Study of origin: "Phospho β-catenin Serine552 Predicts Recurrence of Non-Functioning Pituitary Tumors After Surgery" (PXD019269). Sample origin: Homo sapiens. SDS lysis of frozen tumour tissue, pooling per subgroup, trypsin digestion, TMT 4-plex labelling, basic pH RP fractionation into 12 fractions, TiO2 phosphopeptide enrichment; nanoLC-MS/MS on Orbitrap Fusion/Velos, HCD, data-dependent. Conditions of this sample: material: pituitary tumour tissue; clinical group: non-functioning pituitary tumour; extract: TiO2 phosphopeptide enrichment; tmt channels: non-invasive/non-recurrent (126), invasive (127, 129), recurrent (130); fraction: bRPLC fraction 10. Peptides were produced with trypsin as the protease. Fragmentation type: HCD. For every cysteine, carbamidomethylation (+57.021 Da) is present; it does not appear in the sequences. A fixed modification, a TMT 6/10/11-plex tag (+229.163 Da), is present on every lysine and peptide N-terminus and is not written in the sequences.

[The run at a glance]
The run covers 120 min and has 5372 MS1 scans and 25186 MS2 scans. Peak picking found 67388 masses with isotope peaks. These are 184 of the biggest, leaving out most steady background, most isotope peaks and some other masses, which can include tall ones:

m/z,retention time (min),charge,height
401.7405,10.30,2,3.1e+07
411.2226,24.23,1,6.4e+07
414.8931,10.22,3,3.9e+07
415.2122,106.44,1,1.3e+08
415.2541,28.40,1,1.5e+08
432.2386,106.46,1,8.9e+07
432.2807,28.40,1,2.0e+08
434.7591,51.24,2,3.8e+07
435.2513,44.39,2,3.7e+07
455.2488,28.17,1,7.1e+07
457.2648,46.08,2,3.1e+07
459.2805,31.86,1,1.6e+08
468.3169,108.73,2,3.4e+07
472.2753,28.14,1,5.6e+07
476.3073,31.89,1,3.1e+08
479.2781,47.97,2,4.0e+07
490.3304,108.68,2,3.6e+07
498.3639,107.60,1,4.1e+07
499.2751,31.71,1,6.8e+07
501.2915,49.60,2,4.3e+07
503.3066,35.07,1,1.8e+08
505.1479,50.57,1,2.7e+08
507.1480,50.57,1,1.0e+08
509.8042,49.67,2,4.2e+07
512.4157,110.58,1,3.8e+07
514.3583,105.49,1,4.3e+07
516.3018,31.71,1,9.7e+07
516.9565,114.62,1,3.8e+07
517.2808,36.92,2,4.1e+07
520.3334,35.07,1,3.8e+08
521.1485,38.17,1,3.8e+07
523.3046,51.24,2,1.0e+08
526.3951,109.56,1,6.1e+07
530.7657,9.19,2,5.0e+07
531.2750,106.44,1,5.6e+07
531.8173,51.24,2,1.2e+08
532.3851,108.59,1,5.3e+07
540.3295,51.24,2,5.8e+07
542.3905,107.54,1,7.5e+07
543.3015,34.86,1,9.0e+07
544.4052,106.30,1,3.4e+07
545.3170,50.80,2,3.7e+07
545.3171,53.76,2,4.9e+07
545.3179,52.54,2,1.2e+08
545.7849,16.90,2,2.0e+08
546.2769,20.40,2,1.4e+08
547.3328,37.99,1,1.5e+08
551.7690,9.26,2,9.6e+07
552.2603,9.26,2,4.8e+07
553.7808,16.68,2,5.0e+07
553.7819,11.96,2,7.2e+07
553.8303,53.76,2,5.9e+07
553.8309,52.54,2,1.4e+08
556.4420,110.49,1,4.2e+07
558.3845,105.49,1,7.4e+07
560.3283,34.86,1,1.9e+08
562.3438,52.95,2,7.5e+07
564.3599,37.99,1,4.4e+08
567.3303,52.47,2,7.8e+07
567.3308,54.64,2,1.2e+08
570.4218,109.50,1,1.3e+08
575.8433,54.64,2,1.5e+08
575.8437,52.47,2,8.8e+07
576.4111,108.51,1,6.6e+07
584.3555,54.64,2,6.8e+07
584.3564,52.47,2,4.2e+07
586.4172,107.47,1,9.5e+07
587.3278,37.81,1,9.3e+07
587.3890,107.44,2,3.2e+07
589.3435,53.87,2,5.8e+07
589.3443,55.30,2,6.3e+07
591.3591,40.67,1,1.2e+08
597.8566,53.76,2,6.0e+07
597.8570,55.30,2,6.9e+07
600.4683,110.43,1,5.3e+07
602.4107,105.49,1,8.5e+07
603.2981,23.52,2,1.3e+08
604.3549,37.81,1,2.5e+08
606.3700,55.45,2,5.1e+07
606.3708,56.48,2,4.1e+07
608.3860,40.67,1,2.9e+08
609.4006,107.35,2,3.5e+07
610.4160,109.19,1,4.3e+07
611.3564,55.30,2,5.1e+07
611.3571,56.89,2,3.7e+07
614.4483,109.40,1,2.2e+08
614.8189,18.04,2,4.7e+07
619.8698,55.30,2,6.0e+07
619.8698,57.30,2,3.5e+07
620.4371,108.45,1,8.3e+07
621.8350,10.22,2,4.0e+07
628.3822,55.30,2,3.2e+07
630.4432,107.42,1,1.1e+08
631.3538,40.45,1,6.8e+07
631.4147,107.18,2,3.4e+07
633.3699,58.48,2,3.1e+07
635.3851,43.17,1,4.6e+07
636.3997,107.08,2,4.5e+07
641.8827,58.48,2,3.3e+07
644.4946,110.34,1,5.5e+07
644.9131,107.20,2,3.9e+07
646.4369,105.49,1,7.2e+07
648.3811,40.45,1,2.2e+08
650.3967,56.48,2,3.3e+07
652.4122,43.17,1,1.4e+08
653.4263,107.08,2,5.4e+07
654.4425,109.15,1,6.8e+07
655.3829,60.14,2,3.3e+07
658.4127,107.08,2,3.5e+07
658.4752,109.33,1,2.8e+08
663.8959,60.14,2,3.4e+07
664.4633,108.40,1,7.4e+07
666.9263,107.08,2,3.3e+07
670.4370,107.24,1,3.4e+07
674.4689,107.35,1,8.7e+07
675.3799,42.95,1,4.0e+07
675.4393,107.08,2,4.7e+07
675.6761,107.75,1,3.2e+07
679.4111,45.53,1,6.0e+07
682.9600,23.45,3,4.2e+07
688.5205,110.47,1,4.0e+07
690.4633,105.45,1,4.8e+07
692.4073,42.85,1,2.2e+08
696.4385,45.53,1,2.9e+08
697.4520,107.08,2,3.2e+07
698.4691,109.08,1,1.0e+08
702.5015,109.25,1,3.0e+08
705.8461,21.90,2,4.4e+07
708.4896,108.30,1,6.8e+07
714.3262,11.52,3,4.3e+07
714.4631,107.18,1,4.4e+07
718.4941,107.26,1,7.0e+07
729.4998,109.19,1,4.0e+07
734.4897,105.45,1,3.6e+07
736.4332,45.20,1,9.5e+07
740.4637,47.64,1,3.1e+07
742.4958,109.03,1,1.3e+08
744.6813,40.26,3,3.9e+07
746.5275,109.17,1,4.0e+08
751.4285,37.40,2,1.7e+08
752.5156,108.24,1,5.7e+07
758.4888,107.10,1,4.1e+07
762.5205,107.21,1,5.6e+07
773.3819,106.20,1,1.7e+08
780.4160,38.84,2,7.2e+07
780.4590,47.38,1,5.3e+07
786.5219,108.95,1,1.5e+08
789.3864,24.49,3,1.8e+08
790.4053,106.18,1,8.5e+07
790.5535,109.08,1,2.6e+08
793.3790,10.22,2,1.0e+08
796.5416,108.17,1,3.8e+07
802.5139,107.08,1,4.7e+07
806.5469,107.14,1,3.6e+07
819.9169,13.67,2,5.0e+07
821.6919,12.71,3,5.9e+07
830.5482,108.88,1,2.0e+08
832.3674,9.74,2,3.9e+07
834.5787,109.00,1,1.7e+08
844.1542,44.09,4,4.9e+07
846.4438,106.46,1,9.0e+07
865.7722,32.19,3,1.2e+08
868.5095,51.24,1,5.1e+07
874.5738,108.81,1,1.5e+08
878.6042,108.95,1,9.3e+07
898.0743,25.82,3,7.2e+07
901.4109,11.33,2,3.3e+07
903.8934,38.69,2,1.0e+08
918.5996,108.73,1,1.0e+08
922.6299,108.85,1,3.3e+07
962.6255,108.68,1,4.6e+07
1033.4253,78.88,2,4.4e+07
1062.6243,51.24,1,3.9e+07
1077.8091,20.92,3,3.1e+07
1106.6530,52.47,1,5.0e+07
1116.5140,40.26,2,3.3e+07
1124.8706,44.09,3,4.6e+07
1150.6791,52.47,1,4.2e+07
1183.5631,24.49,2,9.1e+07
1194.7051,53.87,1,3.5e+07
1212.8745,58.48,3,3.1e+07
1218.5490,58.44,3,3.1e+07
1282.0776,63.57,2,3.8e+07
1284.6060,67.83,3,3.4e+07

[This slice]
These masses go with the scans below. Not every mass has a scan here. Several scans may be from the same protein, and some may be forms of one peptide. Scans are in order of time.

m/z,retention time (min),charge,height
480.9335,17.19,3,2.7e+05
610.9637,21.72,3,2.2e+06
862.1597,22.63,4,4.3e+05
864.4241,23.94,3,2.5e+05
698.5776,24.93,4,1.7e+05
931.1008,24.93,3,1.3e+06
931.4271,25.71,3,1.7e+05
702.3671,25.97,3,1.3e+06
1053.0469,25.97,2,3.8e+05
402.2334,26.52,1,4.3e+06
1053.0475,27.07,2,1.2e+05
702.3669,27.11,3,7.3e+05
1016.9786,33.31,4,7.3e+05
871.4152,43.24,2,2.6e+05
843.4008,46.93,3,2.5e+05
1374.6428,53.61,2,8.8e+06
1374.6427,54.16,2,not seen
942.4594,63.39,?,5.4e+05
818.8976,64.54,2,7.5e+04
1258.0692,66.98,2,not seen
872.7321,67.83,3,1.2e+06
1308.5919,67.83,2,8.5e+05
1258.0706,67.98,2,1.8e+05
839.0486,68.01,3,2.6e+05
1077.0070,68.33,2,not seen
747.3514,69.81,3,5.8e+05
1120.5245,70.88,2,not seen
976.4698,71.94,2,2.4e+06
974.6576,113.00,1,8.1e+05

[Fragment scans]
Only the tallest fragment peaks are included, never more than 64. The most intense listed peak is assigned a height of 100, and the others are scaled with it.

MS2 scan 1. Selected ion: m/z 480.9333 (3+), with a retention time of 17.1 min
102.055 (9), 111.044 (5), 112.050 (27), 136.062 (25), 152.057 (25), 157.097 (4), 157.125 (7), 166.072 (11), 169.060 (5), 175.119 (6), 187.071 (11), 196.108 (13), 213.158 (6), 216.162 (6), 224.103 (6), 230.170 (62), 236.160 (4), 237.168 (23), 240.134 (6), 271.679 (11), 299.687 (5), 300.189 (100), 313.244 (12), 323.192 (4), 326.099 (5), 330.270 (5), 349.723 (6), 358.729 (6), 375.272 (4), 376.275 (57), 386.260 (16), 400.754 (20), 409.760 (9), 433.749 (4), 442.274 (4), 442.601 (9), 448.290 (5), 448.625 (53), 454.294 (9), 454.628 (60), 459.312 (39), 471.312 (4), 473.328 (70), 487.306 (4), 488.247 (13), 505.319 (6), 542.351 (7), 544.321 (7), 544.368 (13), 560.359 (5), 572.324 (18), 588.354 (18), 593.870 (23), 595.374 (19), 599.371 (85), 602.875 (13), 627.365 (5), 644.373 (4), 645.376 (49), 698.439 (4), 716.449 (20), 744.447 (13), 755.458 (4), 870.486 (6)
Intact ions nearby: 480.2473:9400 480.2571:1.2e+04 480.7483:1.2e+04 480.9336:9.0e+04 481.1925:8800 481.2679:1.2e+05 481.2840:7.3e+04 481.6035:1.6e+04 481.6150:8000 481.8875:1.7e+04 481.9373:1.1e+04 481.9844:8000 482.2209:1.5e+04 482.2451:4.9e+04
Peaks accounted for: 230.17 cleaved tag | 237.17 y2²⁺ | 323.19 y4²⁺ | 376.28 y1 | 473.33 y2 | 588.35 y3 | 627.37 y4-H2O | 645.38 y4 | 744.45 y5
Candidate: SIVS(+79.97)VGDPK isolated at M+1
Posterior probability: 0.15
Other contenders: S(+79.97)IVSVGDPK isolated at M+1 (prob. 0.10); M(+15.99)YAALGDPK isolated at M+1 (prob. 0.05)
Protein: Serine/threonine-protein kinase PAK 1 (PAK1, Q13153) (or a close relative), if the peptide is right

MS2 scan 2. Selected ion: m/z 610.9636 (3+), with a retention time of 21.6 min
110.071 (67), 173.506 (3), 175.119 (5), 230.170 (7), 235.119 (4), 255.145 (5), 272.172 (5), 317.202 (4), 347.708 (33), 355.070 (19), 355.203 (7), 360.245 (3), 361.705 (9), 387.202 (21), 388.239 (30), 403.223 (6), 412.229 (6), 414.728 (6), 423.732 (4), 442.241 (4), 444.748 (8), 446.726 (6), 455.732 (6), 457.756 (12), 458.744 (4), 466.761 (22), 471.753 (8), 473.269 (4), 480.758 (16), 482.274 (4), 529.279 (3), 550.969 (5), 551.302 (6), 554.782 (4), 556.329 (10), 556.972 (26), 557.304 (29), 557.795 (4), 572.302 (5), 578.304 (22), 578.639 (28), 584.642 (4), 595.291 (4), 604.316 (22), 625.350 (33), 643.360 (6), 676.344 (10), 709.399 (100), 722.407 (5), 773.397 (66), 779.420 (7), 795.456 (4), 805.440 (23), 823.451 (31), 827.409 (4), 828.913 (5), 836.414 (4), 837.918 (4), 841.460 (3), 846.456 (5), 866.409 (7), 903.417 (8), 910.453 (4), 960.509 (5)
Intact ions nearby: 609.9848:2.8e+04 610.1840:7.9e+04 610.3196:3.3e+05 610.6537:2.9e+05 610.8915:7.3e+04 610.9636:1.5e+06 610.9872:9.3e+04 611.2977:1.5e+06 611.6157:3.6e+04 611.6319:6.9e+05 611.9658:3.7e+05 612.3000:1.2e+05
Peaks accounted for: 110.07 imm. H | 175.12 y1 | 230.17 cleaved tag | 235.12 int HP | 255.15 y2-NH3 | 272.17 y2 | 317.20 b1 | 355.20 y7-CH4SO²⁺ | 360.25 a2 | 387.20 y7²⁺ | 388.24 b2 | 423.73 y8-CH4SO²⁺ | 442.24 y4-CH4SO | 446.73 y8-H2O²⁺ | 455.73 y8²⁺ | 480.76 b8-H3PO4²⁺ | 529.28 b9-H3PO4²⁺ | 554.78 y10²⁺ | 556.33 b4 | 557.80 b10-H3PO4²⁺ | 578.30 p-H3PO4³⁺ | 578.64 p-H3PO4³⁺ iso1 | 625.35 b5-H3PO4 | 676.34 y6 | 709.40 y7-CH4SO | 722.41 b6-H3PO4 | 773.40 y7 | 823.45 b7-H3PO4 | 846.46 y8-CH4SO | 903.42 b7-H2O | 910.45 y8 | 960.51 b8-H3PO4
Candidate: SAPAS(+79.97)PTHPGLM(+15.99)SPR
Posterior probability: 0.99
Protein: Forkhead box protein K1 (FOXK1, P85037)

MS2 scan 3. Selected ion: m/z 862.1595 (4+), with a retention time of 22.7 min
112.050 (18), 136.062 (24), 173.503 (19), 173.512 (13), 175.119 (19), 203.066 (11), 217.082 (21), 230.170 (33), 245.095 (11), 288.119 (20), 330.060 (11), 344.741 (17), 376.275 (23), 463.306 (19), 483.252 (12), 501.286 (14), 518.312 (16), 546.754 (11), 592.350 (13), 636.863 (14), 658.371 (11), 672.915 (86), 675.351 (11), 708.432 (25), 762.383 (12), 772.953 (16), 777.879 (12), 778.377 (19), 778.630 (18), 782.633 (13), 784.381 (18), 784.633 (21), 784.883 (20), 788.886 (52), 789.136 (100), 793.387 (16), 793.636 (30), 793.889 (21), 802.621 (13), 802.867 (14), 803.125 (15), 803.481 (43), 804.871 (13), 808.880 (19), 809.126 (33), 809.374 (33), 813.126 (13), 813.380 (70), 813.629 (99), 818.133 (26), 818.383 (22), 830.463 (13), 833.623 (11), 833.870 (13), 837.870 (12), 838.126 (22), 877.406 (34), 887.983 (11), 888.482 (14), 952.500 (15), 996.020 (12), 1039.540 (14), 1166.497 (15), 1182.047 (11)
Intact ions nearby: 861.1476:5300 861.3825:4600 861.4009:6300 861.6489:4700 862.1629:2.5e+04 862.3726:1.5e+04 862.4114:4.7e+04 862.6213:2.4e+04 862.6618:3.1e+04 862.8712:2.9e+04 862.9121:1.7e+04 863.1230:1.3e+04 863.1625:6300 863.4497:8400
Peaks accounted for: 230.17 cleaved tag | 288.12 int AES | 376.28 y1 | 501.29 b3 | 672.92 y9²⁺ | 675.35 b5 | 708.43 y10²⁺ | 762.38 b6 | 772.95 y11²⁺ | 803.48 y6 | 830.46 y12²⁺ | 877.41 b7 | 887.98 y13²⁺ | 888.48 y13²⁺ iso1 | 952.50 y14²⁺ | 996.02 y15²⁺ | 1039.54 y16²⁺ | 1166.50 b10
Candidate: AAESSSDSSDSDSSEDDEAPSKPAGTTK
Posterior probability: 0.99
Protein: Nucleolar and coiled-body phosphoprotein 1 (NOLC1, Q14978)

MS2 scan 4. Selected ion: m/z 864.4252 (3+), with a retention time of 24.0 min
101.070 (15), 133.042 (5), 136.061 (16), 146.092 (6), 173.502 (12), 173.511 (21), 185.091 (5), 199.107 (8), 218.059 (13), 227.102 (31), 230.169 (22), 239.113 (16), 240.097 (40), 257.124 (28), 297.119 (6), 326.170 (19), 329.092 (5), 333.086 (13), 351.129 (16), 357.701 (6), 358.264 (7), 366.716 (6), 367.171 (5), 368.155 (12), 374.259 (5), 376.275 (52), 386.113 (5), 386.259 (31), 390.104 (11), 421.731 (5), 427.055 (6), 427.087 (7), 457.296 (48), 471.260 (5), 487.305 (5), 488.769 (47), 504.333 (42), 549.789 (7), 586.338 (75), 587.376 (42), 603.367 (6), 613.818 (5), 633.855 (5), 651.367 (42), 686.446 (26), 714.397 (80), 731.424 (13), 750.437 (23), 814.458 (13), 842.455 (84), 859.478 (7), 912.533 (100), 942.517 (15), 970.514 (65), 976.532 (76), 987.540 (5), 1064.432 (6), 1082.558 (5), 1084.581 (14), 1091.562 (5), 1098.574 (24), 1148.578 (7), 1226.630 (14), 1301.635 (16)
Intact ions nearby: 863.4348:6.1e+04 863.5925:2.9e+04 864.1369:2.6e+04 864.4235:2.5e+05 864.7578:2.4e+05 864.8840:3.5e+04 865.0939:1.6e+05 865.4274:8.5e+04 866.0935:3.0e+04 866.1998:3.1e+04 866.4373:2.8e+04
Peaks accounted for: 101.07 imm. Q | 133.04 imm. C(cam) | 199.11 int PE-CO | 218.06 int GC | 227.10 int PE | 230.17 cleaved tag | 257.12 int QQ | 326.17 int PEV | 333.09 int CGD | 358.26 a2 | 376.28 y1 | 386.26 b2 | 390.10 int GCGD | 457.30 b3 | 487.31 y2-NH3 | 488.77 y6²⁺ | 504.33 y2 | 586.34 b4 | 651.37 y3 | 714.40 b5 | 750.44 y4 | 814.46 a6 | 842.46 b6 | 912.53 y6-CH4SO | 942.52 a7 | 970.51 b7 | 976.53 y6 | 1084.58 y8-CH4SO | 1091.56 y7 | 1098.57 b8 | 1148.58 y8 | 1226.63 b9 | 1301.64 y10-CH4SO
Candidate: GVAEQQQQQGCGDPEVM(+15.99)QK
Posterior probability: 0.99
Protein: Multimerin-1 (MMRN1, Q13201)

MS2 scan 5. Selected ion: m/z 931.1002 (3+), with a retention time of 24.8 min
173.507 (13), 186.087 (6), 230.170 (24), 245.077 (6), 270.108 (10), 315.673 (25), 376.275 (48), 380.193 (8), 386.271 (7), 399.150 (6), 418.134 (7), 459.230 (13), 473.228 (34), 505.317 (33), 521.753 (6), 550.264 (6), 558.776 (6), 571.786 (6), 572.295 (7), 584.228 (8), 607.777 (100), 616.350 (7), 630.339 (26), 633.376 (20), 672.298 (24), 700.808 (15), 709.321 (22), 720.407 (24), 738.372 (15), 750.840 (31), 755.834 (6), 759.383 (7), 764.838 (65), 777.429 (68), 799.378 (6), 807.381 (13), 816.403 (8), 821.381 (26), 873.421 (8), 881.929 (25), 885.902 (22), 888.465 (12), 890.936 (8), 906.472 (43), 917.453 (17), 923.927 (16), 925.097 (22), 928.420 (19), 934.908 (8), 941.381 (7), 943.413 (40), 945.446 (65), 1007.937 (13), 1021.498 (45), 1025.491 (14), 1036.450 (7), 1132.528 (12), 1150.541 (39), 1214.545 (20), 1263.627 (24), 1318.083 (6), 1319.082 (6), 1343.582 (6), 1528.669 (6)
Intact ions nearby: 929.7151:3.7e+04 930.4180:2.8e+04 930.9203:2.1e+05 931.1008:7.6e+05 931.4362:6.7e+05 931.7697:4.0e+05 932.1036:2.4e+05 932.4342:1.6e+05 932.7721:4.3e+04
Peaks accounted for: 186.09 int GQ | 230.17 cleaved tag | 245.08 int ED | 270.11 int PGD | 315.67 b3²⁺ | 376.28 y1 | 380.19 b4²⁺ | 386.27 b1 | 399.15 int EPGD | 473.23 b6²⁺ | 505.32 y2 | 521.75 b7²⁺ | 550.26 b8²⁺ | 584.23 int PGDEGQ | 607.78 b9²⁺ | 616.35 y3-NH3 | 630.34 b3 | 633.38 y3 | 672.30 b10²⁺ | 700.81 b11²⁺ | 720.41 y4 | 755.83 b12-H2O²⁺ | 759.38 b4 | 764.84 b12²⁺ | 777.43 y5 | 799.38 b5-NH3 | 816.40 b5 | 821.38 b13²⁺ | 885.90 b14²⁺ | 888.47 y6-H2O | 906.47 y6 | 917.45 a6 | 923.93 y15²⁺ | 925.10 p-H2O³⁺ | 928.42 b6-NH3 | 934.91 b15-NH3²⁺ | 943.41 b15²⁺ | 945.45 b6 | 1007.94 b16²⁺ | 1021.50 y7 | 1036.45 b17²⁺ | 1132.53 y8-H2O | 1150.54 y8 | 1214.55 b9 | 1263.63 y9 | 1343.58 b10 | 1528.67 b12
Candidate: REDEGEPGDEGQLEDEGSQEK
Posterior probability: 0.99
Protein: Transcription elongation factor A protein-like 3 (TCEAL3, Q969E4)

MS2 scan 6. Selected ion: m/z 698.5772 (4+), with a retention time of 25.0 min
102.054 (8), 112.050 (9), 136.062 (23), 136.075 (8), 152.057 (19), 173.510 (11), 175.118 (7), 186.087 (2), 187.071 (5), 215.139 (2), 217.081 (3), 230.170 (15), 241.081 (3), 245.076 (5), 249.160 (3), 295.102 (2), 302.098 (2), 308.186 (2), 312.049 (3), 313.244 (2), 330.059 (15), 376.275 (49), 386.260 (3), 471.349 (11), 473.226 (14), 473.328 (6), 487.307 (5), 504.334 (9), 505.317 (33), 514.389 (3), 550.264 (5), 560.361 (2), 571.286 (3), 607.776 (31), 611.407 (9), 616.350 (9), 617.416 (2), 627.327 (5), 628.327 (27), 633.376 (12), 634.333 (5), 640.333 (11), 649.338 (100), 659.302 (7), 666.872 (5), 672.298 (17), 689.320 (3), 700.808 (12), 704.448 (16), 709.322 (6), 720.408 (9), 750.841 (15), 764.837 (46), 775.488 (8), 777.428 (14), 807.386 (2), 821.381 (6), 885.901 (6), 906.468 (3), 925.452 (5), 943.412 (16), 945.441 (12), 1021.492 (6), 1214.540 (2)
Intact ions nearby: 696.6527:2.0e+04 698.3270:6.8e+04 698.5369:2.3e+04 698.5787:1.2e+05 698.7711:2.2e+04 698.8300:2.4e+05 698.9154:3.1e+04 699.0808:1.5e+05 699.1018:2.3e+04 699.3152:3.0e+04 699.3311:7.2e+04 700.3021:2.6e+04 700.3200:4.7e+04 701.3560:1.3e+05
Same neutral mass as scan 5, at another charge and at about the same time. The peaks in common include scan 5's b15²⁺, y1, y2, y3, y4, y5, y6 and y7.
Peaks accounted for: 102.05 imm. E | 186.09 int GQ | 187.07 int EG | 217.08 int ED-CO | 230.17 cleaved tag | 245.08 int ED | 302.10 int DEG | 308.19 y3-H2O²⁺ | 376.28 y1 | 473.23 b6²⁺ | 487.31 y2-H2O | 505.32 y2 | 550.26 b8²⁺ | 607.78 b9²⁺ | 616.35 y3-NH3 | 633.38 y3 | 672.30 b10²⁺ | 700.81 b11²⁺ | 720.41 y4 | 764.84 b12²⁺ | 777.43 y5 | 821.38 b13²⁺ | 885.90 b14²⁺ | 906.47 y6 | 943.41 b15²⁺ | 945.44 b6 | 1021.49 y7 | 1214.54 b9
Candidate: REDEGEPGDEGQLEDEGSQEK
Posterior probability: 0.99
Protein: Transcription elongation factor A protein-like 3 (TCEAL3, Q969E4)

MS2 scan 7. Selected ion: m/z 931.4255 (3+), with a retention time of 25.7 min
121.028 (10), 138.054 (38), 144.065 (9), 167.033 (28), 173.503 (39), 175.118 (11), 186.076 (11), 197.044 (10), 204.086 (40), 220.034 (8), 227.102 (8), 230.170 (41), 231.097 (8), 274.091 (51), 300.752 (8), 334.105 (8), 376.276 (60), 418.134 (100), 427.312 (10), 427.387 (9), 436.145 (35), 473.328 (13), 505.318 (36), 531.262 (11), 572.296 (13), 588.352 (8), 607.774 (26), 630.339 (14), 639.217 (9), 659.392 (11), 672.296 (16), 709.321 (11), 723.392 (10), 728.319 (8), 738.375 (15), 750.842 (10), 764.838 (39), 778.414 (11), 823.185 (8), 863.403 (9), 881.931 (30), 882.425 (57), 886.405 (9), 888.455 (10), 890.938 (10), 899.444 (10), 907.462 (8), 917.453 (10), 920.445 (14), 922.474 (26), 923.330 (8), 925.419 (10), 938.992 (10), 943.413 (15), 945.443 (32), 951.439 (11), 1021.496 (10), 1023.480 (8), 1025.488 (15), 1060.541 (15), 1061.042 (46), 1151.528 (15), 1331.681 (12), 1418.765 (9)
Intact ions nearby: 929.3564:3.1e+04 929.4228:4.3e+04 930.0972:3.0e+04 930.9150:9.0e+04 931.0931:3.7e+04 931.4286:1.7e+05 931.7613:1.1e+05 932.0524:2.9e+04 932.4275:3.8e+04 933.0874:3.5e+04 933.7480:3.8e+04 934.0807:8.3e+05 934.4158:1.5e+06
Against scan 6, this peptide measures about 0.97 Da heavier. Shared peaks include scan 6's b6, b9²⁺, b10²⁺, b12²⁺, b15²⁺, y1 and y2. Moved by the same mass: that scan's y5 to 778.41, y6 to 907.46.
Peaks accounted for: 230.17 cleaved tag | 376.28 y1 | 505.32 y2 | 607.77 b9²⁺ | 630.34 b3 | 672.30 b10²⁺ | 764.84 b12²⁺ | 778.41 y5 | 907.46 y6 | 917.45 a6 | 925.42 p-H2O³⁺ | 943.41 b15²⁺ | 945.44 b6 | 1151.53 y8
Candidate: REDEGEPGDEGQLEDEGSQ(+0.98)EK
Posterior probability: 0.95
Protein: Transcription elongation factor A protein-like 3 (TCEAL3, Q969E4)

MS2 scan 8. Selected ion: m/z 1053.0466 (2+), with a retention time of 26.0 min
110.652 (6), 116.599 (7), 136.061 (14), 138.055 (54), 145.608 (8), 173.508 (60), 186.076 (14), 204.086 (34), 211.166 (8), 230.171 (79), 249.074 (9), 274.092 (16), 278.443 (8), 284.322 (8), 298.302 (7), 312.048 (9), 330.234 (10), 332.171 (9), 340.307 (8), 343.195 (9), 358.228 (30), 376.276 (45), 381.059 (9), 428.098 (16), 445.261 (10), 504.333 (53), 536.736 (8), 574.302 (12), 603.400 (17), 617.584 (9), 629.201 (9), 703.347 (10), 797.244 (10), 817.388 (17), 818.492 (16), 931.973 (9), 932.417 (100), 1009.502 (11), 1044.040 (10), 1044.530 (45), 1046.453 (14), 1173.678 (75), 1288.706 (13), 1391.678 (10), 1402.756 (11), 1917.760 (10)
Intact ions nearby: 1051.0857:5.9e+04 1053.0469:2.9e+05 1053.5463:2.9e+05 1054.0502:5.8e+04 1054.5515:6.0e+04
Peaks accounted for: 230.17 cleaved tag | 330.23 a1 | 358.23 b1 | 376.28 y1 | 445.26 b2 | 504.33 y2 | 574.30 b3 | 603.40 y3 | 703.35 b4 | 817.39 b5 | 818.49 y5 | 932.42 b6 | 1044.04 p-H2O²⁺ | 1044.53 p-NH3²⁺ | 1046.45 b7 | 1173.68 y8 | 1288.71 y9 | 1402.76 y10
Candidate: QSEENN(+0.98)NLQSQVQK
Posterior probability: 0.99
Protein: Retrotransposon-derived protein PEG10 (PEG10, Q86TG7)

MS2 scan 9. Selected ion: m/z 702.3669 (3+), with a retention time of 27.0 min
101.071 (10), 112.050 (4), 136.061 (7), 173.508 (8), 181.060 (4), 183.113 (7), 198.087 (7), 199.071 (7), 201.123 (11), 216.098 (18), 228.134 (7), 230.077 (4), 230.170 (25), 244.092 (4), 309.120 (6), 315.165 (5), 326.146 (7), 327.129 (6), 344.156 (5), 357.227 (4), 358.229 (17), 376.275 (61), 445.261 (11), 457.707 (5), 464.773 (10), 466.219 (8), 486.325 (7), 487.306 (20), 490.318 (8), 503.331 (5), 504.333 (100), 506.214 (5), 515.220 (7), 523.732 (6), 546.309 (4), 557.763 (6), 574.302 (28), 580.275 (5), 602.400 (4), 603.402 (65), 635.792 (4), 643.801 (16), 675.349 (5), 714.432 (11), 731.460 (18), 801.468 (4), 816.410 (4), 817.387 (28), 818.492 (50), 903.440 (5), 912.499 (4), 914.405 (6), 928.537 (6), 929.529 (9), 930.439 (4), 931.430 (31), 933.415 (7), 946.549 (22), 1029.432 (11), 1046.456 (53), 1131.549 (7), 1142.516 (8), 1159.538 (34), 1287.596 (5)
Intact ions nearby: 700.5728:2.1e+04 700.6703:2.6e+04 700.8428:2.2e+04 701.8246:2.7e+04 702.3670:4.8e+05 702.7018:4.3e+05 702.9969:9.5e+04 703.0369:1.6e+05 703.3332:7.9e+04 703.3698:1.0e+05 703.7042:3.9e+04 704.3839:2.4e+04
Same neutral mass as scan 8, at another charge. A modification may sit on another residue here, which would move the fragments between the two sites. Shared peaks include that scan's b2, b3, b5, b7, y1, y2, y3 and y5.
Peaks accounted for: 101.07 imm. Q | 198.09 int QS-H2O | 216.10 int QS | 228.13 int QV | 230.08 int NN(+0.98) | 230.17 cleaved tag | 244.09 int EN | 315.17 int SQV | 326.15 int QSQ-H2O | 344.16 int QSQ | 358.23 b1 | 376.28 y1 | 445.26 b2 | 464.77 y6-H2O²⁺ | 486.33 y2-H2O | 487.31 y2-NH3 | 504.33 y2 | 546.31 a3 | 574.30 b3 | 603.40 y3 | 714.43 y4-NH3 | 731.46 y4 | 801.47 y5-NH3 | 817.39 b5 | 818.49 y5 | 903.44 a6 | 914.41 b6-NH3 | 928.54 y6-H2O | 929.53 y6-NH3 | 931.43 b6 | 946.55 y6 | 1029.43 b7-NH3 | 1046.46 b7 | 1131.55 a8 | 1142.52 b8-NH3 | 1159.54 b8 | 1287.60 b9
Candidate: QSEENNN(+0.98)LQSQVQK
Posterior probability: 0.99
Protein: Retrotransposon-derived protein PEG10 (PEG10, Q86TG7)

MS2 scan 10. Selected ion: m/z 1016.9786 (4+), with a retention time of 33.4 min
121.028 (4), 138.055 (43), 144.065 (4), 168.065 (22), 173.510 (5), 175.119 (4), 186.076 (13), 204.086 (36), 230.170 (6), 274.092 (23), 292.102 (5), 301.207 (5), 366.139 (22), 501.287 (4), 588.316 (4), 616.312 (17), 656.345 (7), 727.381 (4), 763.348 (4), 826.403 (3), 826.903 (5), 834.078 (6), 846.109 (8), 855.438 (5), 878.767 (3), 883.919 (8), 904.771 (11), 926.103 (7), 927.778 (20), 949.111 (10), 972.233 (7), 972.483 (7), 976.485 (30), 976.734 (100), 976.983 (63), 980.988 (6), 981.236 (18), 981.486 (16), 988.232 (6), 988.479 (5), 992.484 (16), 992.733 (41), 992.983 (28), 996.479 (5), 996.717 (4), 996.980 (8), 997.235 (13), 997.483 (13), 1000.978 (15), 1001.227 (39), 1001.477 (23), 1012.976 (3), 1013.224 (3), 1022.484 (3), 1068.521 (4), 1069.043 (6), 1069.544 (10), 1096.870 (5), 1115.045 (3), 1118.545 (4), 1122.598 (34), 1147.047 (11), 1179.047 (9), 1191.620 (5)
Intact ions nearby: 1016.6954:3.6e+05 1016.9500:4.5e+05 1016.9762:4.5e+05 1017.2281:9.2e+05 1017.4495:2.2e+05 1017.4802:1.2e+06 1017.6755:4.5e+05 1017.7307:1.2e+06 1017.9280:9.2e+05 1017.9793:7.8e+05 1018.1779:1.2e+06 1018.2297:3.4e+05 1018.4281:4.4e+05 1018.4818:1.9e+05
Peaks accounted for: 175.12 y1 | 230.17 cleaved tag | 301.21 b1 | 501.29 b3 | 588.32 a4 | 616.31 b4 | 656.35 y6 | 727.38 y7 | 763.35 b5 | 855.44 y8 | 926.10 b24³⁺ | 992.48 p-H3PO4⁴⁺ | 992.73 p-H3PO4⁴⁺ iso1 | 992.98 p-H3PO4⁴⁺ iso2 | 996.48 b8-CH4SO | 1000.98 p-CH4SO⁴⁺ | 1001.23 p-CH4SO⁴⁺ iso1 | 1001.48 p-CH4SO⁴⁺ iso2 | 1012.98 b16²⁺ | 1069.04 y22-H3PO4²⁺ | 1069.54 y22-H3PO4²⁺ iso1 | 1122.60 y11 | 1191.62 y12-H3PO4
Candidate: AAEDM(+15.99)PEAEQDLERPPTPAGGRPDS(+79.97)PGLQAPAGQQR
Posterior probability: 0.85
Protein: Amyloid-beta A4 precursor protein-binding family A member 1 (APBA1, Q02410)

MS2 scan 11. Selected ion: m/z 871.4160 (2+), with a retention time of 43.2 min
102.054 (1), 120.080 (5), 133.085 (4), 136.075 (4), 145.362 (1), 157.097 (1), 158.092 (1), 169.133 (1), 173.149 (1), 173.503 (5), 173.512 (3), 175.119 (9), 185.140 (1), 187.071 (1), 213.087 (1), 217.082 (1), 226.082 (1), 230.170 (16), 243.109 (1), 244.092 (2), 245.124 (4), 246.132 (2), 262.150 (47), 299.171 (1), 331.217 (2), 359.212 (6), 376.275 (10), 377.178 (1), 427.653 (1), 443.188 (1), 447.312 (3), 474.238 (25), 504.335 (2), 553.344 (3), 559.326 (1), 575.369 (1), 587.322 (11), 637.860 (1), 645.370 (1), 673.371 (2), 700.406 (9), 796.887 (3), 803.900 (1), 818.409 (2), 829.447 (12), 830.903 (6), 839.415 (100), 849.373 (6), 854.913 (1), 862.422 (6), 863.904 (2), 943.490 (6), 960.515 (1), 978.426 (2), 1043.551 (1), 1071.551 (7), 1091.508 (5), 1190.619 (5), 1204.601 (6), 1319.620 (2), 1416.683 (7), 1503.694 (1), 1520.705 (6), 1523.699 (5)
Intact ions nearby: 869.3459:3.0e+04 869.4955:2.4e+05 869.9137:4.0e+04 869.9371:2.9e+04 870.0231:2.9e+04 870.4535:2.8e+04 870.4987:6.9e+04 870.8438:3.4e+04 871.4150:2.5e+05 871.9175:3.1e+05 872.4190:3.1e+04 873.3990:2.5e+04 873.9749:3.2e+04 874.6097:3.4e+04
Peaks accounted for: 102.05 imm. E | 120.08 imm. F | 158.09 y1-NH3 | 175.12 y1 | 230.17 cleaved tag | 245.12 y2-NH3 | 262.15 y2 | 331.22 a1 | 359.21 b1 | 377.18 y3 | 474.24 b2 | 559.33 a3 | 587.32 b3 | 700.41 b4 | 829.45 b5 | 839.42 p-CH4SO²⁺ | 943.49 b6 | 978.43 y8-CH4SO | 1043.55 a7 | 1071.55 b7 | 1091.51 y9-CH4SO | 1319.62 y11-CH4SO | 1416.68 b10-CH4SO
Candidate: EDILENQFM(+15.99)DSR
Posterior probability: 0.99
Protein: Glutathione S-transferase Mu 2 (GSTM2, P28161)

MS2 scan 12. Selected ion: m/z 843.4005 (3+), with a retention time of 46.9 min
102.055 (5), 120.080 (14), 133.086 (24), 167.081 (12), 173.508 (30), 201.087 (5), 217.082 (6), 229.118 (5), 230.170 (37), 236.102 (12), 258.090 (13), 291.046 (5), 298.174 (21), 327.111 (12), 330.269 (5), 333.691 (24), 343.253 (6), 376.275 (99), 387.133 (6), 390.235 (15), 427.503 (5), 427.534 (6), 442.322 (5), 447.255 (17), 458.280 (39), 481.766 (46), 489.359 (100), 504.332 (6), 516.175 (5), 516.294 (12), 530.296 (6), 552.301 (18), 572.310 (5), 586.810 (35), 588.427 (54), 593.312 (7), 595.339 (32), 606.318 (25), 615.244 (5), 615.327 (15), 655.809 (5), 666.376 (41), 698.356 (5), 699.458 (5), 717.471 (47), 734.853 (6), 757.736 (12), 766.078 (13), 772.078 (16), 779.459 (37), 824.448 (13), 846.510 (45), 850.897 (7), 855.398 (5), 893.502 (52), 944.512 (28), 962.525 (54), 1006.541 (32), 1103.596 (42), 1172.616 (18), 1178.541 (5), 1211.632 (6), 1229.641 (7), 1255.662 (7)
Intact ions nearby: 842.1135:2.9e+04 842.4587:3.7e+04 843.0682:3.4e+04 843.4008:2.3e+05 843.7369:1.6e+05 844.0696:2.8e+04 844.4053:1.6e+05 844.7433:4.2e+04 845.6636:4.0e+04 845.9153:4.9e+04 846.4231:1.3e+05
Peaks accounted for: 102.06 imm. E | 229.12 int EV | 230.17 cleaved tag | 258.09 int PC | 298.17 b3²⁺ | 333.69 b4²⁺ | 343.25 b1 | 376.28 y1 | 387.13 int PCE | 390.24 b5²⁺ | 447.26 b6²⁺ | 458.28 b2 | 481.77 b7-H3PO4²⁺ | 489.36 y2 | 516.18 int PCEE | 530.30 b8-H3PO4²⁺ | 552.30 y7²⁺ | 586.81 y8-H3PO4²⁺ | 588.43 y3 | 595.34 b3 | 615.24 int PCEEV | 666.38 b4 | 699.46 y4-H2O | 717.47 y4 | 734.85 y10²⁺ | 779.46 b5 | 846.51 y5 | 893.50 b6 | 962.53 b7-H3PO4 | 1006.54 y6 | 1103.60 y7 | 1172.62 y8-H3PO4
Candidate: LDHALNS(+79.97)PTS(+79.97)PCEEVIK
Posterior probability: 0.99
Protein: Phytanoyl-CoA hydroxylase-interacting protein-like (PHYHIPL, Q96FC7)

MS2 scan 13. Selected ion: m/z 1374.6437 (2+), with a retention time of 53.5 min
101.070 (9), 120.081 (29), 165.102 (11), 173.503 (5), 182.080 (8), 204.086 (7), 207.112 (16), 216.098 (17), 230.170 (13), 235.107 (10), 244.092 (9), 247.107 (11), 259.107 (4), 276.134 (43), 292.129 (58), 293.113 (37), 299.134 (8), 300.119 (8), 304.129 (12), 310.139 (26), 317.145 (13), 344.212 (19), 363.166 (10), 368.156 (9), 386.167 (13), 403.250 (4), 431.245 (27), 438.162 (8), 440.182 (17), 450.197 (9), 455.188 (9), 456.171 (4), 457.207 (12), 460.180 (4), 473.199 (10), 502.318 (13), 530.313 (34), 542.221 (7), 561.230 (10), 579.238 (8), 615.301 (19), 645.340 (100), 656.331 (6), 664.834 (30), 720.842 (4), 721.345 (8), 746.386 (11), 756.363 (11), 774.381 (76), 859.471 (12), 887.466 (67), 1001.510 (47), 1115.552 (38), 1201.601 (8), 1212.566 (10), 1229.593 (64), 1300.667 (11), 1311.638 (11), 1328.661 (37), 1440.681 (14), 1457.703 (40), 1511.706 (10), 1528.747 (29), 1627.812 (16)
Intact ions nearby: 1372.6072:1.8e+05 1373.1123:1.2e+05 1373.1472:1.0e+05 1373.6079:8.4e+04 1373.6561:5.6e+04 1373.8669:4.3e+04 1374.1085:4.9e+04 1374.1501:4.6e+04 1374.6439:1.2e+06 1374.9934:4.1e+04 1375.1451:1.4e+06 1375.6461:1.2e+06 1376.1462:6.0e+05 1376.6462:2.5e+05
Peaks accounted for: 101.07 imm. Q | 120.08 imm. F | 182.08 y1 | 207.11 int SF-CO | 216.10 int SQ | 230.17 cleaved tag | 235.11 int SF | 276.13 int FQ | 292.13 y2-H2O | 293.11 y2-NH3 | 299.13 int SQT-H2O | 310.14 y2 | 317.15 int SQT | 344.21 b1 | 363.17 int SFQ | 403.25 a2 | 431.25 b2 | 440.18 y3-NH3 | 450.20 int SSFQ | 457.21 y3 | 502.32 a3 | 530.31 b3 | 645.34 b4 | 746.39 a5 | 774.38 b5 | 859.47 a6 | 887.47 b6 | 1001.51 b7 | 1115.55 b8 | 1201.60 a9 | 1212.57 b9-NH3 | 1229.59 b9 | 1300.67 a10 | 1311.64 b10-NH3 | 1328.66 b10 | 1440.68 b11-NH3 | 1457.70 b11 | 1511.71 b12-NH3 | 1528.75 b12 | 1627.81 b13
Candidate: NSVDELNNNVEAVSQTSSSSFQY
Posterior probability: 0.99
Protein: Fibrinogen beta chain (FGB, P02675)

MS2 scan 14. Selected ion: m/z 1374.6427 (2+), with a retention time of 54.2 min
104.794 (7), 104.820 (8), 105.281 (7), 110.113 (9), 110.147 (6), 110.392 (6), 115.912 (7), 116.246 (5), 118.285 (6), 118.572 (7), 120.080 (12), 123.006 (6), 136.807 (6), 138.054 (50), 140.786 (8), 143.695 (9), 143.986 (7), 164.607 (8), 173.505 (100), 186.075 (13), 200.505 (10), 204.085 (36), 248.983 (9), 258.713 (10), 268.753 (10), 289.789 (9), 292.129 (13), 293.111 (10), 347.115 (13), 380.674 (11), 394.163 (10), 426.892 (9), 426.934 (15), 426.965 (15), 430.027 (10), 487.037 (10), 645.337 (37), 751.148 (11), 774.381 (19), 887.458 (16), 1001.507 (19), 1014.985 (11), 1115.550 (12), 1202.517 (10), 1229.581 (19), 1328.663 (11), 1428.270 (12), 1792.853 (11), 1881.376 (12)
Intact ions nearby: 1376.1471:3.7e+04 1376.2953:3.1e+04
The same precursor as scan 13. The peaks in common include that scan's b4, b5, b6, b7, b8, b9 and b10.
Peaks accounted for: 120.08 imm. F | 292.13 y2-H2O | 293.11 y2-NH3 | 645.34 b4 | 774.38 b5 | 887.46 b6 | 1001.51 b7 | 1115.55 b8 | 1202.52 y11-H2O | 1229.58 b9 | 1328.66 b10
Candidate: NSVDELNNNVEAVSQTSSSSFQY
Posterior probability: 0.90
Protein: Fibrinogen beta chain (FGB, P02675)

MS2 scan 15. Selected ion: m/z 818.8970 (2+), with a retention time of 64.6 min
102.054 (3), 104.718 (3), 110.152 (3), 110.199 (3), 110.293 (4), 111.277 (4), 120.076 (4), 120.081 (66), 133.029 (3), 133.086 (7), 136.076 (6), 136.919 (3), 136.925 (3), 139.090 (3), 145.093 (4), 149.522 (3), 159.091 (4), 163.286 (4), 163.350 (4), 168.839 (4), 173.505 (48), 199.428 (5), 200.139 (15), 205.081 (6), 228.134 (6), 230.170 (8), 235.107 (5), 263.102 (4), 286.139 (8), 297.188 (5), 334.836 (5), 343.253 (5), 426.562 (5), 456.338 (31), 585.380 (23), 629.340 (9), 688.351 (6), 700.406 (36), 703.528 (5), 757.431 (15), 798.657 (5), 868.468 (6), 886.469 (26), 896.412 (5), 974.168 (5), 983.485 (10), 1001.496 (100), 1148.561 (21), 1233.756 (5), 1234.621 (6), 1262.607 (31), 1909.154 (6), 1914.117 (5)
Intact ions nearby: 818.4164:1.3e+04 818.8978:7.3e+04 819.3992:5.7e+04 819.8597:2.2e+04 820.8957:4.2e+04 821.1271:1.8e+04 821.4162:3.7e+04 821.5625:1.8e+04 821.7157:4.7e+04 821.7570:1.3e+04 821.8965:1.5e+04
Peaks accounted for: 102.05 imm. E | 120.08 imm. F | 200.14 int NL-CO | 205.08 y2 | 228.13 int NL | 230.17 cleaved tag | 235.11 int DF-CO | 263.10 int DF | 286.14 int LGD | 343.25 b1 | 456.34 b2 | 585.38 b3 | 700.41 b4 | 757.43 b5 | 886.47 b6 | 983.49 b7-H2O | 1001.50 b7 | 1148.56 b8 | 1262.61 b9
Candidate: LLEDGEDFNLGDA
Posterior probability: 0.99
Protein: Keratin, type I cytoskeletal 18 (KRT18, P05783) (or a close relative)

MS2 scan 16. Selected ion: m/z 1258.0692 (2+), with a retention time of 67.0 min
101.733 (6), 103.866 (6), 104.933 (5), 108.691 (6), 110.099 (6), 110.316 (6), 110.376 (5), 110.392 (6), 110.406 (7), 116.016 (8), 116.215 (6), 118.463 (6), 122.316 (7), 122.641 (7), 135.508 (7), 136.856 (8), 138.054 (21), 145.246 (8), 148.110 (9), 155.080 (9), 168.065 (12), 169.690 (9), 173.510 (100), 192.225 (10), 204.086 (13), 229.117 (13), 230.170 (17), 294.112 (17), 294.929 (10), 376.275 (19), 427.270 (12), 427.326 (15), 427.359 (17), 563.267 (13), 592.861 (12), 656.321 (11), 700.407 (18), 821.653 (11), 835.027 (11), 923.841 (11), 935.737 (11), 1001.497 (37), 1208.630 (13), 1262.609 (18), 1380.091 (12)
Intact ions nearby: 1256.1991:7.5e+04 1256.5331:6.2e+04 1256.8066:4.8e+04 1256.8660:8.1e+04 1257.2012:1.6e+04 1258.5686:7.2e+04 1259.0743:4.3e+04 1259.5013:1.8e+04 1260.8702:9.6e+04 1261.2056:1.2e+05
Against scan 15, this peptide measures about 878.34 Da heavier. The peaks in common include scan 15's b4, b7 and b9.
Peaks accounted for: 230.17 cleaved tag | 294.11 y2 | 700.41 b4 | 1001.50 b7 | 1262.61 b9
Candidate: LLEDGEDFNLGDALDSSNSM(+15.99)Q
Posterior probability: 0.60
Protein: Keratin, type I cytoskeletal 18 (KRT18, P05783) (or a close relative), if the peptide is right

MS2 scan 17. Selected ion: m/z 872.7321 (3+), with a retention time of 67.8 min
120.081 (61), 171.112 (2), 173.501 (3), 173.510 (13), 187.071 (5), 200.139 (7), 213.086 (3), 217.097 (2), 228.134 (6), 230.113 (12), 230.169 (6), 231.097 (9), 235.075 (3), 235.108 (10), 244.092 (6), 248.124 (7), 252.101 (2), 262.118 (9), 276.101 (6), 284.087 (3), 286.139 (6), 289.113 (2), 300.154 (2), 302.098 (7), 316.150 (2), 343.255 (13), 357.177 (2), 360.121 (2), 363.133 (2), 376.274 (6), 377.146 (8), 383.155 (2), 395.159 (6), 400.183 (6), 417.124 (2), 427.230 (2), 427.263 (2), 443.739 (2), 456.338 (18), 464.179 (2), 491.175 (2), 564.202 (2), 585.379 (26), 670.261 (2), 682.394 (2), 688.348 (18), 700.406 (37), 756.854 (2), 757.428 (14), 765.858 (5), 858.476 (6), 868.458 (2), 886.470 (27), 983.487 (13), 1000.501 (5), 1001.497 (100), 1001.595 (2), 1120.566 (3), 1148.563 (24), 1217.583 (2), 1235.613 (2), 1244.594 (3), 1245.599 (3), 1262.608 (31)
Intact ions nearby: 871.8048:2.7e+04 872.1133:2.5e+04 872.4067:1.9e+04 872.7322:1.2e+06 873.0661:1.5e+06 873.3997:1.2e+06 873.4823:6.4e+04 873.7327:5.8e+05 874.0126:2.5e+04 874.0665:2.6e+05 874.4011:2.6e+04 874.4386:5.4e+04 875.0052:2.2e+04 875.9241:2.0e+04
Relative to scan 15, this peptide measures about 979.40 Da heavier. Recurring here: scan 15's b2, b3, b4, b5, b6, b7, b8 and b9.
Peaks accounted for: 120.08 imm. F | 171.11 int LG | 187.07 int GE | 200.14 int NL-CO | 228.13 int NL | 230.11 y2-H2O | 230.17 cleaved tag | 231.10 y2-NH3 | 235.08 int SM(+15.99) | 244.09 int GDA | 248.12 y2 | 262.12 int FN | 276.10 int M(+15.99)Q | 284.09 int EDG-H2O | 286.14 int LGD | 289.11 int SSN | 300.15 int DAL | 302.10 int EDG | 316.15 int LDS | 343.26 b1 | 357.18 int LGDA | 363.13 int SM(+15.99)Q | 377.15 y3-H2O | 395.16 y3 | 400.18 int NLGD | 417.12 int DGED | 456.34 b2 | 464.18 y4-H2O | 585.38 b3 | 682.39 b4-H2O | 700.41 b4 | 757.43 b5 | 858.48 a6 | 868.46 b6-H2O | 886.47 b6 | 983.49 b7-H2O | 1001.50 b7 | 1120.57 a8 | 1148.56 b8 | 1244.59 b9-H2O | 1245.60 b9-H2O iso1 | 1262.61 b9
Candidate: LLEDGEDFNLGDALDSSNSM(+15.99)QT
Posterior probability: 0.99
Protein: Keratin, type I cytoskeletal 18 (KRT18, P05783) (or a close relative)

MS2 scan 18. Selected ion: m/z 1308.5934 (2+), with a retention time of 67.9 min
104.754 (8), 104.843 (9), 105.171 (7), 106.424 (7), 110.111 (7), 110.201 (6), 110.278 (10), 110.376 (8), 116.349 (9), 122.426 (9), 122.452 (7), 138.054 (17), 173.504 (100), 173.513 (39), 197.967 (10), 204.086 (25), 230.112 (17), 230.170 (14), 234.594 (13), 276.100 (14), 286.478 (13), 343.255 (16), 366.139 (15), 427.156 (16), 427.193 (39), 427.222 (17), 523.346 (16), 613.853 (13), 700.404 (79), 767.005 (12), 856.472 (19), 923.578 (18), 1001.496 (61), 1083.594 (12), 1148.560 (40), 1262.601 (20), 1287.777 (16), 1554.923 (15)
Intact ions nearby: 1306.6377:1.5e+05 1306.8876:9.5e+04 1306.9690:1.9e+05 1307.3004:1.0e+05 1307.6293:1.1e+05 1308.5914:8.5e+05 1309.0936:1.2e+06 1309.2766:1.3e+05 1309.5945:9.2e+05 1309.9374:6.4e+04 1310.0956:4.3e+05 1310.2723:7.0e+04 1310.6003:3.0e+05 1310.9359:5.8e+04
The same neutral mass as scan 17, in a different charge state and at about the same time. Shared peaks include scan 17's b1, b4, b7, b8 and b9.
Peaks accounted for: 230.11 y2-H2O | 230.17 cleaved tag | 343.26 b1 | 700.40 b4 | 1001.50 b7 | 1148.56 b8 | 1262.60 b9
Candidate: LLEDGEDFNLGDALDSSNSM(+15.99)QT
Posterior probability: 0.60
Protein: Keratin, type I cytoskeletal 18 (KRT18, P05783) (or a close relative), if the peptide is right

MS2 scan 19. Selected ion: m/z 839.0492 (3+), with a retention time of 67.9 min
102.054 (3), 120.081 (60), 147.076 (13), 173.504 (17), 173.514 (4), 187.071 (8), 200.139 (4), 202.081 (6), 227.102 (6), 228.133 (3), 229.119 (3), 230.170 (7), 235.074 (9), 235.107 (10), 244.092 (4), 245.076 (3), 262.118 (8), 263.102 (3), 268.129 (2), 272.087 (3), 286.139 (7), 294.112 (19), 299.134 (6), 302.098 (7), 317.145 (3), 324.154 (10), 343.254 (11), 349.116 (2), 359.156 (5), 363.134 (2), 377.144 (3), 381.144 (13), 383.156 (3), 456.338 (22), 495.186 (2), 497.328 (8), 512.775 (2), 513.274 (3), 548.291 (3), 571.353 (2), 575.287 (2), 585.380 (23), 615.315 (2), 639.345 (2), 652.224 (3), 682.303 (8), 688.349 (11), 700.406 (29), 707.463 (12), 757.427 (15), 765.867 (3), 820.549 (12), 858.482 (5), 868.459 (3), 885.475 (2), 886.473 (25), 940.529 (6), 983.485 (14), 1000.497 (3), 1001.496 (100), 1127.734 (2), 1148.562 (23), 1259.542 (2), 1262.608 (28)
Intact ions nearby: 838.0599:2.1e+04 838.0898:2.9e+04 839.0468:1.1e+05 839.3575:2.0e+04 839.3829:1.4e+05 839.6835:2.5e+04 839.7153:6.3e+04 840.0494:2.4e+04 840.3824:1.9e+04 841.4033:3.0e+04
Compared with scan 17, the neutral mass is about 101.05 Da lighter. Shared peaks include that scan's b2, b3, b4, b5, b6, b7, b8 and b9. Shifted by that mass: scan 17's y2 to 147.08 (y1 here), y3 to 294.11 (y2 here).
Peaks accounted for: 102.05 imm. E | 120.08 imm. F | 147.08 y1 | 187.07 int GE | 200.14 int NL-CO | 202.08 int SN | 228.13 int NL | 229.12 int LD | 230.17 cleaved tag | 235.07 int SM(+15.99) | 235.11 int DF-CO | 244.09 int GDA | 245.08 int ED | 262.12 int FN | 263.10 int DF | 286.14 int LGD | 294.11 y2 | 302.10 int EDG | 317.15 y3-CH4SO | 343.25 b1 | 349.12 int NSM(+15.99) | 363.13 y3-H2O | 377.14 int DFN | 381.14 y3 | 456.34 b2 | 495.19 y4 | 585.38 b3 | 652.22 y6-NH3 | 700.41 b4 | 757.43 b5 | 858.48 a6 | 868.46 b6-H2O | 886.47 b6 | 983.49 b7-H2O | 1001.50 b7 | 1148.56 b8 | 1262.61 b9
Candidate: LLEDGEDFNLGDALDSSNSM(+15.99)Q
Posterior probability: 0.99
Protein: Keratin, type I cytoskeletal 18 (KRT18, P05783) (or a close relative)

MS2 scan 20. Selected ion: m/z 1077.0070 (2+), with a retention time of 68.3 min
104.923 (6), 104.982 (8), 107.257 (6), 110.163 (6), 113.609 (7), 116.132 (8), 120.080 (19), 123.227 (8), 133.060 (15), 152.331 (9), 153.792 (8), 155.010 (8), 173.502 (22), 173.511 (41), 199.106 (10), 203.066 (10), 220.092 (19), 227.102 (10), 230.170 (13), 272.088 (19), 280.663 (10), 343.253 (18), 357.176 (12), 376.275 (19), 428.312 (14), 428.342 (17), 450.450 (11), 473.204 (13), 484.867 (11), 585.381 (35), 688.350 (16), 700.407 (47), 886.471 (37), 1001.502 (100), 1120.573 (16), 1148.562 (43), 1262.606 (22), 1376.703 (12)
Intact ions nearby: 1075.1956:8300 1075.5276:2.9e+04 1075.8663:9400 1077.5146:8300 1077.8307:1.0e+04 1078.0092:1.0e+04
Compared with scan 15, the neutral mass is about 516.22 Da heavier. Shared peaks include that scan's b1, b3, b4, b6, b7, b8 and b9.
Peaks accounted for: 120.08 imm. F | 133.06 y1 | 203.07 y2-NH3 | 220.09 y2 | 230.17 cleaved tag | 343.25 b1 | 357.18 int LGDA | 428.34 a2 | 585.38 b3 | 700.41 b4 | 886.47 b6 | 1001.50 b7 | 1120.57 a8 | 1148.56 b8 | 1262.61 b9
Candidate: LLEDGEDFNLGDALDSSN
Posterior probability: 0.99
Protein: Keratin, type I cytoskeletal 18 (KRT18, P05783) (or a close relative)

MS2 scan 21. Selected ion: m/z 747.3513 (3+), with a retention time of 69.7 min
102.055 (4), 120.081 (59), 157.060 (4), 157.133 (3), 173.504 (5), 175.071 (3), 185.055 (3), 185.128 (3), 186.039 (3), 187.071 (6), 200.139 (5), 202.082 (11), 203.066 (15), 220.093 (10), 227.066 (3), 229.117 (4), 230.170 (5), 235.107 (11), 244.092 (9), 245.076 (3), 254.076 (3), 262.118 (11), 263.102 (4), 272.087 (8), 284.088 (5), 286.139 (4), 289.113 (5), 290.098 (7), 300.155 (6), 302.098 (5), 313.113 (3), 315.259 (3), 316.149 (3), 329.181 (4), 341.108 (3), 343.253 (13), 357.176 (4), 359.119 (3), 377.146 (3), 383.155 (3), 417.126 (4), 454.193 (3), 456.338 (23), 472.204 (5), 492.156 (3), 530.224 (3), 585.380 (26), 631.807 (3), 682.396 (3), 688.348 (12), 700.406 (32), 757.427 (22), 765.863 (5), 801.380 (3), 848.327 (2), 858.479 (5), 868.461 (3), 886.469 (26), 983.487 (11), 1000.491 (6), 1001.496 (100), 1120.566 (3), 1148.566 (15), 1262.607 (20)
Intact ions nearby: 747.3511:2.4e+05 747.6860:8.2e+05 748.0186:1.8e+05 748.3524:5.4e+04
Relative to scan 20, this peptide measures about 87.03 Da heavier. The peaks in common include scan 20's b1, b3, b4, b6, b7, b8 and b9. Shifted by that mass: that scan's y1 to 220.09 (y2 here).
Peaks accounted for: 102.06 imm. E | 120.08 imm. F | 157.06 int SS-H2O | 157.13 int AL-CO | 175.07 int SS | 185.13 int AL | 187.07 int GE | 202.08 y2-H2O | 203.07 y2-NH3 | 220.09 y2 | 227.07 int ED-H2O | 229.12 int LD | 230.17 cleaved tag | 235.11 int DF-CO | 244.09 int GDA | 245.08 int ED | 262.12 int FN | 263.10 int DF | 284.09 int EDG-H2O | 286.14 int LGD | 289.11 y3-H2O | 290.10 y3-NH3 | 300.16 int DAL | 302.10 int EDG | 315.26 a1 | 316.15 int LDS | 343.25 b1 | 357.18 int LGDA | 377.15 int DFN | 417.13 int DGED | 456.34 b2 | 492.16 y5-NH3 | 585.38 b3 | 682.40 b4-H2O | 700.41 b4 | 757.43 b5 | 848.33 y9-NH3 | 858.48 a6 | 868.46 b6-H2O | 886.47 b6 | 983.49 b7-H2O | 1001.50 b7 | 1120.57 a8 | 1148.57 b8 | 1262.61 b9
Candidate: LLEDGEDFNLGDALDSSNS
Posterior probability: 0.99
Protein: Keratin, type I cytoskeletal 18 (KRT18, P05783) (or a close relative)

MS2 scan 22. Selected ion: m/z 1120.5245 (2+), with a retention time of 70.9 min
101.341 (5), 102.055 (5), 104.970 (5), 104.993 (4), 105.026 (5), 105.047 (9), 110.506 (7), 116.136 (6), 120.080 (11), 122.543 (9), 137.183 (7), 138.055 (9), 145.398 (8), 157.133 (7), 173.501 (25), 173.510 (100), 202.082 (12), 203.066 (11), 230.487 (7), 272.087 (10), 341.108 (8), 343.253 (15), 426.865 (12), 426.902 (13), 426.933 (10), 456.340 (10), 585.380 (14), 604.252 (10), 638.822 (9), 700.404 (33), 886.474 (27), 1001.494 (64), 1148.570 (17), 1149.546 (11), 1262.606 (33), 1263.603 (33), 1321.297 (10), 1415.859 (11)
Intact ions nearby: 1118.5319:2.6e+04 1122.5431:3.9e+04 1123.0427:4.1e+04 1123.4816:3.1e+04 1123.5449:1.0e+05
The same neutral mass as scan 21, at another charge. The peaks in common include that scan's b1, b2, b3, b4, b6, b7, b8 and b9.
Peaks accounted for: 102.06 imm. E | 120.08 imm. F | 202.08 y2-H2O | 203.07 y2-NH3 | 343.25 b1 | 456.34 b2 | 585.38 b3 | 604.25 y6-H2O | 700.40 b4 | 886.47 b6 | 1001.49 b7 | 1148.57 b8 | 1262.61 b9 | 1263.60 b9 iso1
Candidate: LLEDGEDFNLGDALDSSNS
Posterior probability: 0.90
Protein: Keratin, type I cytoskeletal 18 (KRT18, P05783) (or a close relative)

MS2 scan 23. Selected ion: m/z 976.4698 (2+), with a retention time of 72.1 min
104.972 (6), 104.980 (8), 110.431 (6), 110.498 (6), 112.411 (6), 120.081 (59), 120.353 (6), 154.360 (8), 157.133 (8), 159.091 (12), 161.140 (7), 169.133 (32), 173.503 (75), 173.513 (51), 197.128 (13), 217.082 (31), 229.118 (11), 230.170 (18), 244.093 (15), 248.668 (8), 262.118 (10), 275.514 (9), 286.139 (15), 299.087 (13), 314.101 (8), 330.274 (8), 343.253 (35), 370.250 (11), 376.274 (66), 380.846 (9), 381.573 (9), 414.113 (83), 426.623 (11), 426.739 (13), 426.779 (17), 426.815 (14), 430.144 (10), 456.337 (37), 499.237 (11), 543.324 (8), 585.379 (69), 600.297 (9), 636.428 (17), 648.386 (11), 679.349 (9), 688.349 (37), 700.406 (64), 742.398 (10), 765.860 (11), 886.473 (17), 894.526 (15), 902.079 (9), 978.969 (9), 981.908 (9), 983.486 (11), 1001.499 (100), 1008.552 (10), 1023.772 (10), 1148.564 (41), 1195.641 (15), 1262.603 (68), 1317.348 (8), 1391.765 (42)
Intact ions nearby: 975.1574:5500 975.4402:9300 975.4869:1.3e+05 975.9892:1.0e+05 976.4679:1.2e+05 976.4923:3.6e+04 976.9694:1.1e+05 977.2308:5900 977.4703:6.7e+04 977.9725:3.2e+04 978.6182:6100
Compared with scan 20, this peptide measures about 201.07 Da lighter. Shared peaks include that scan's b1, b3, b4, b6, b7, b8 and b9.
Peaks accounted for: 120.08 imm. F | 230.17 cleaved tag | 244.09 int GDA | 286.14 int LGD | 343.25 b1 | 456.34 b2 | 585.38 b3 | 700.41 b4 | 886.47 b6 | 983.49 b7-H2O | 1001.50 b7 | 1148.56 b8 | 1262.60 b9
Candidate: LLEDGEDFNLGDALDS
Posterior probability: 0.99
Protein: Keratin, type I cytoskeletal 18 (KRT18, P05783) (or a close relative)

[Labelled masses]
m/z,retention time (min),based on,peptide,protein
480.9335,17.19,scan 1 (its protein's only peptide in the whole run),SIVS(+79.97)VGDPK isolated at M+1 (only a guess),"PAK1 (or a close relative), if the peptide is right (rests on one peptide)"
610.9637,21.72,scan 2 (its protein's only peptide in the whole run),SAPAS(+79.97)PTHPGLM(+15.99)SPR,FOXK1 (rests on one peptide)
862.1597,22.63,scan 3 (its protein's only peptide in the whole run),AAESSSDSSDSDSSEDDEAPSKPAGTTK,NOLC1 (rests on one peptide)
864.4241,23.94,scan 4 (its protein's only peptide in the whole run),GVAEQQQQQGCGDPEVM(+15.99)QK,MMRN1 (rests on one peptide)
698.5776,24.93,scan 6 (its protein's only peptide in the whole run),REDEGEPGDEGQLEDEGSQEK,TCEAL3 (rests on one peptide)
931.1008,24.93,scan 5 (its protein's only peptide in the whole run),REDEGEPGDEGQLEDEGSQEK,TCEAL3 (rests on one peptide)
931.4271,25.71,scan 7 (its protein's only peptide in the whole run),REDEGEPGDEGQLEDEGSQ(+0.98)EK,TCEAL3 (rests on one peptide)
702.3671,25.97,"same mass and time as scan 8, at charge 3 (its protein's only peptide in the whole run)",QSEENN(+0.98)NLQSQVQK,PEG10 (rests on one peptide)
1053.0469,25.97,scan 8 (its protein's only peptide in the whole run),QSEENN(+0.98)NLQSQVQK,PEG10 (rests on one peptide)
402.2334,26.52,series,"likely an ethoxylated polymer, in a series 44.026 Da apart in neutral mass",-
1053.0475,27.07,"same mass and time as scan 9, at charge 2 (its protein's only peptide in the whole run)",QSEENNN(+0.98)LQSQVQK,PEG10 (rests on one peptide)
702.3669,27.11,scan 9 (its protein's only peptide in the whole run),QSEENNN(+0.98)LQSQVQK,PEG10 (rests on one peptide)
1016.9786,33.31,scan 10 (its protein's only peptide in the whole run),AAEDM(+15.99)PEAEQDLERPPTPAGGRPDS(+79.97)PGLQAPAGQQR,APBA1 (rests on one peptide)
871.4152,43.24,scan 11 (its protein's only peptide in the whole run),EDILENQFM(+15.99)DSR,GSTM2 (rests on one peptide)
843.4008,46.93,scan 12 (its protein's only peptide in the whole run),LDHALNS(+79.97)PTS(+79.97)PCEEVIK,PHYHIPL (rests on one peptide)
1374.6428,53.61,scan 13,NSVDELNNNVEAVSQTSSSSFQY,FGB
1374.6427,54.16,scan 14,NSVDELNNNVEAVSQTSSSSFQY,FGB
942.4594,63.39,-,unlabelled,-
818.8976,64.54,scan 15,LLEDGEDFNLGDA,KRT18 (or a close relative)
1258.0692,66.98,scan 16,LLEDGEDFNLGDALDSSNSM(+15.99)Q (uncertain),"KRT18 (or a close relative), if the peptide is right"
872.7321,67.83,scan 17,LLEDGEDFNLGDALDSSNSM(+15.99)QT,KRT18 (or a close relative)
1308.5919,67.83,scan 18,LLEDGEDFNLGDALDSSNSM(+15.99)QT (uncertain),"KRT18 (or a close relative), if the peptide is right"
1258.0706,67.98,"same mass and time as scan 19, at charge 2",LLEDGEDFNLGDALDSSNSM(+15.99)Q,KRT18 (or a close relative)
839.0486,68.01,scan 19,LLEDGEDFNLGDALDSSNSM(+15.99)Q,KRT18 (or a close relative)
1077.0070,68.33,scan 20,LLEDGEDFNLGDALDSSN,KRT18 (or a close relative)
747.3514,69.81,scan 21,LLEDGEDFNLGDALDSSNS,KRT18 (or a close relative)
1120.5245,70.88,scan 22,LLEDGEDFNLGDALDSSNS,KRT18 (or a close relative)
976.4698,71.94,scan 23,LLEDGEDFNLGDALDS,KRT18 (or a close relative)
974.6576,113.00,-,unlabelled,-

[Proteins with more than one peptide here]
- Scans 15, 17, 19, 20, 21, 22 and 23: 6 peptides of Keratin, type I cytoskeletal 18 (KRT18, P05783). These scans cover residues 383-404 of its 430 residues. Scans 16 and 18 may belong here too.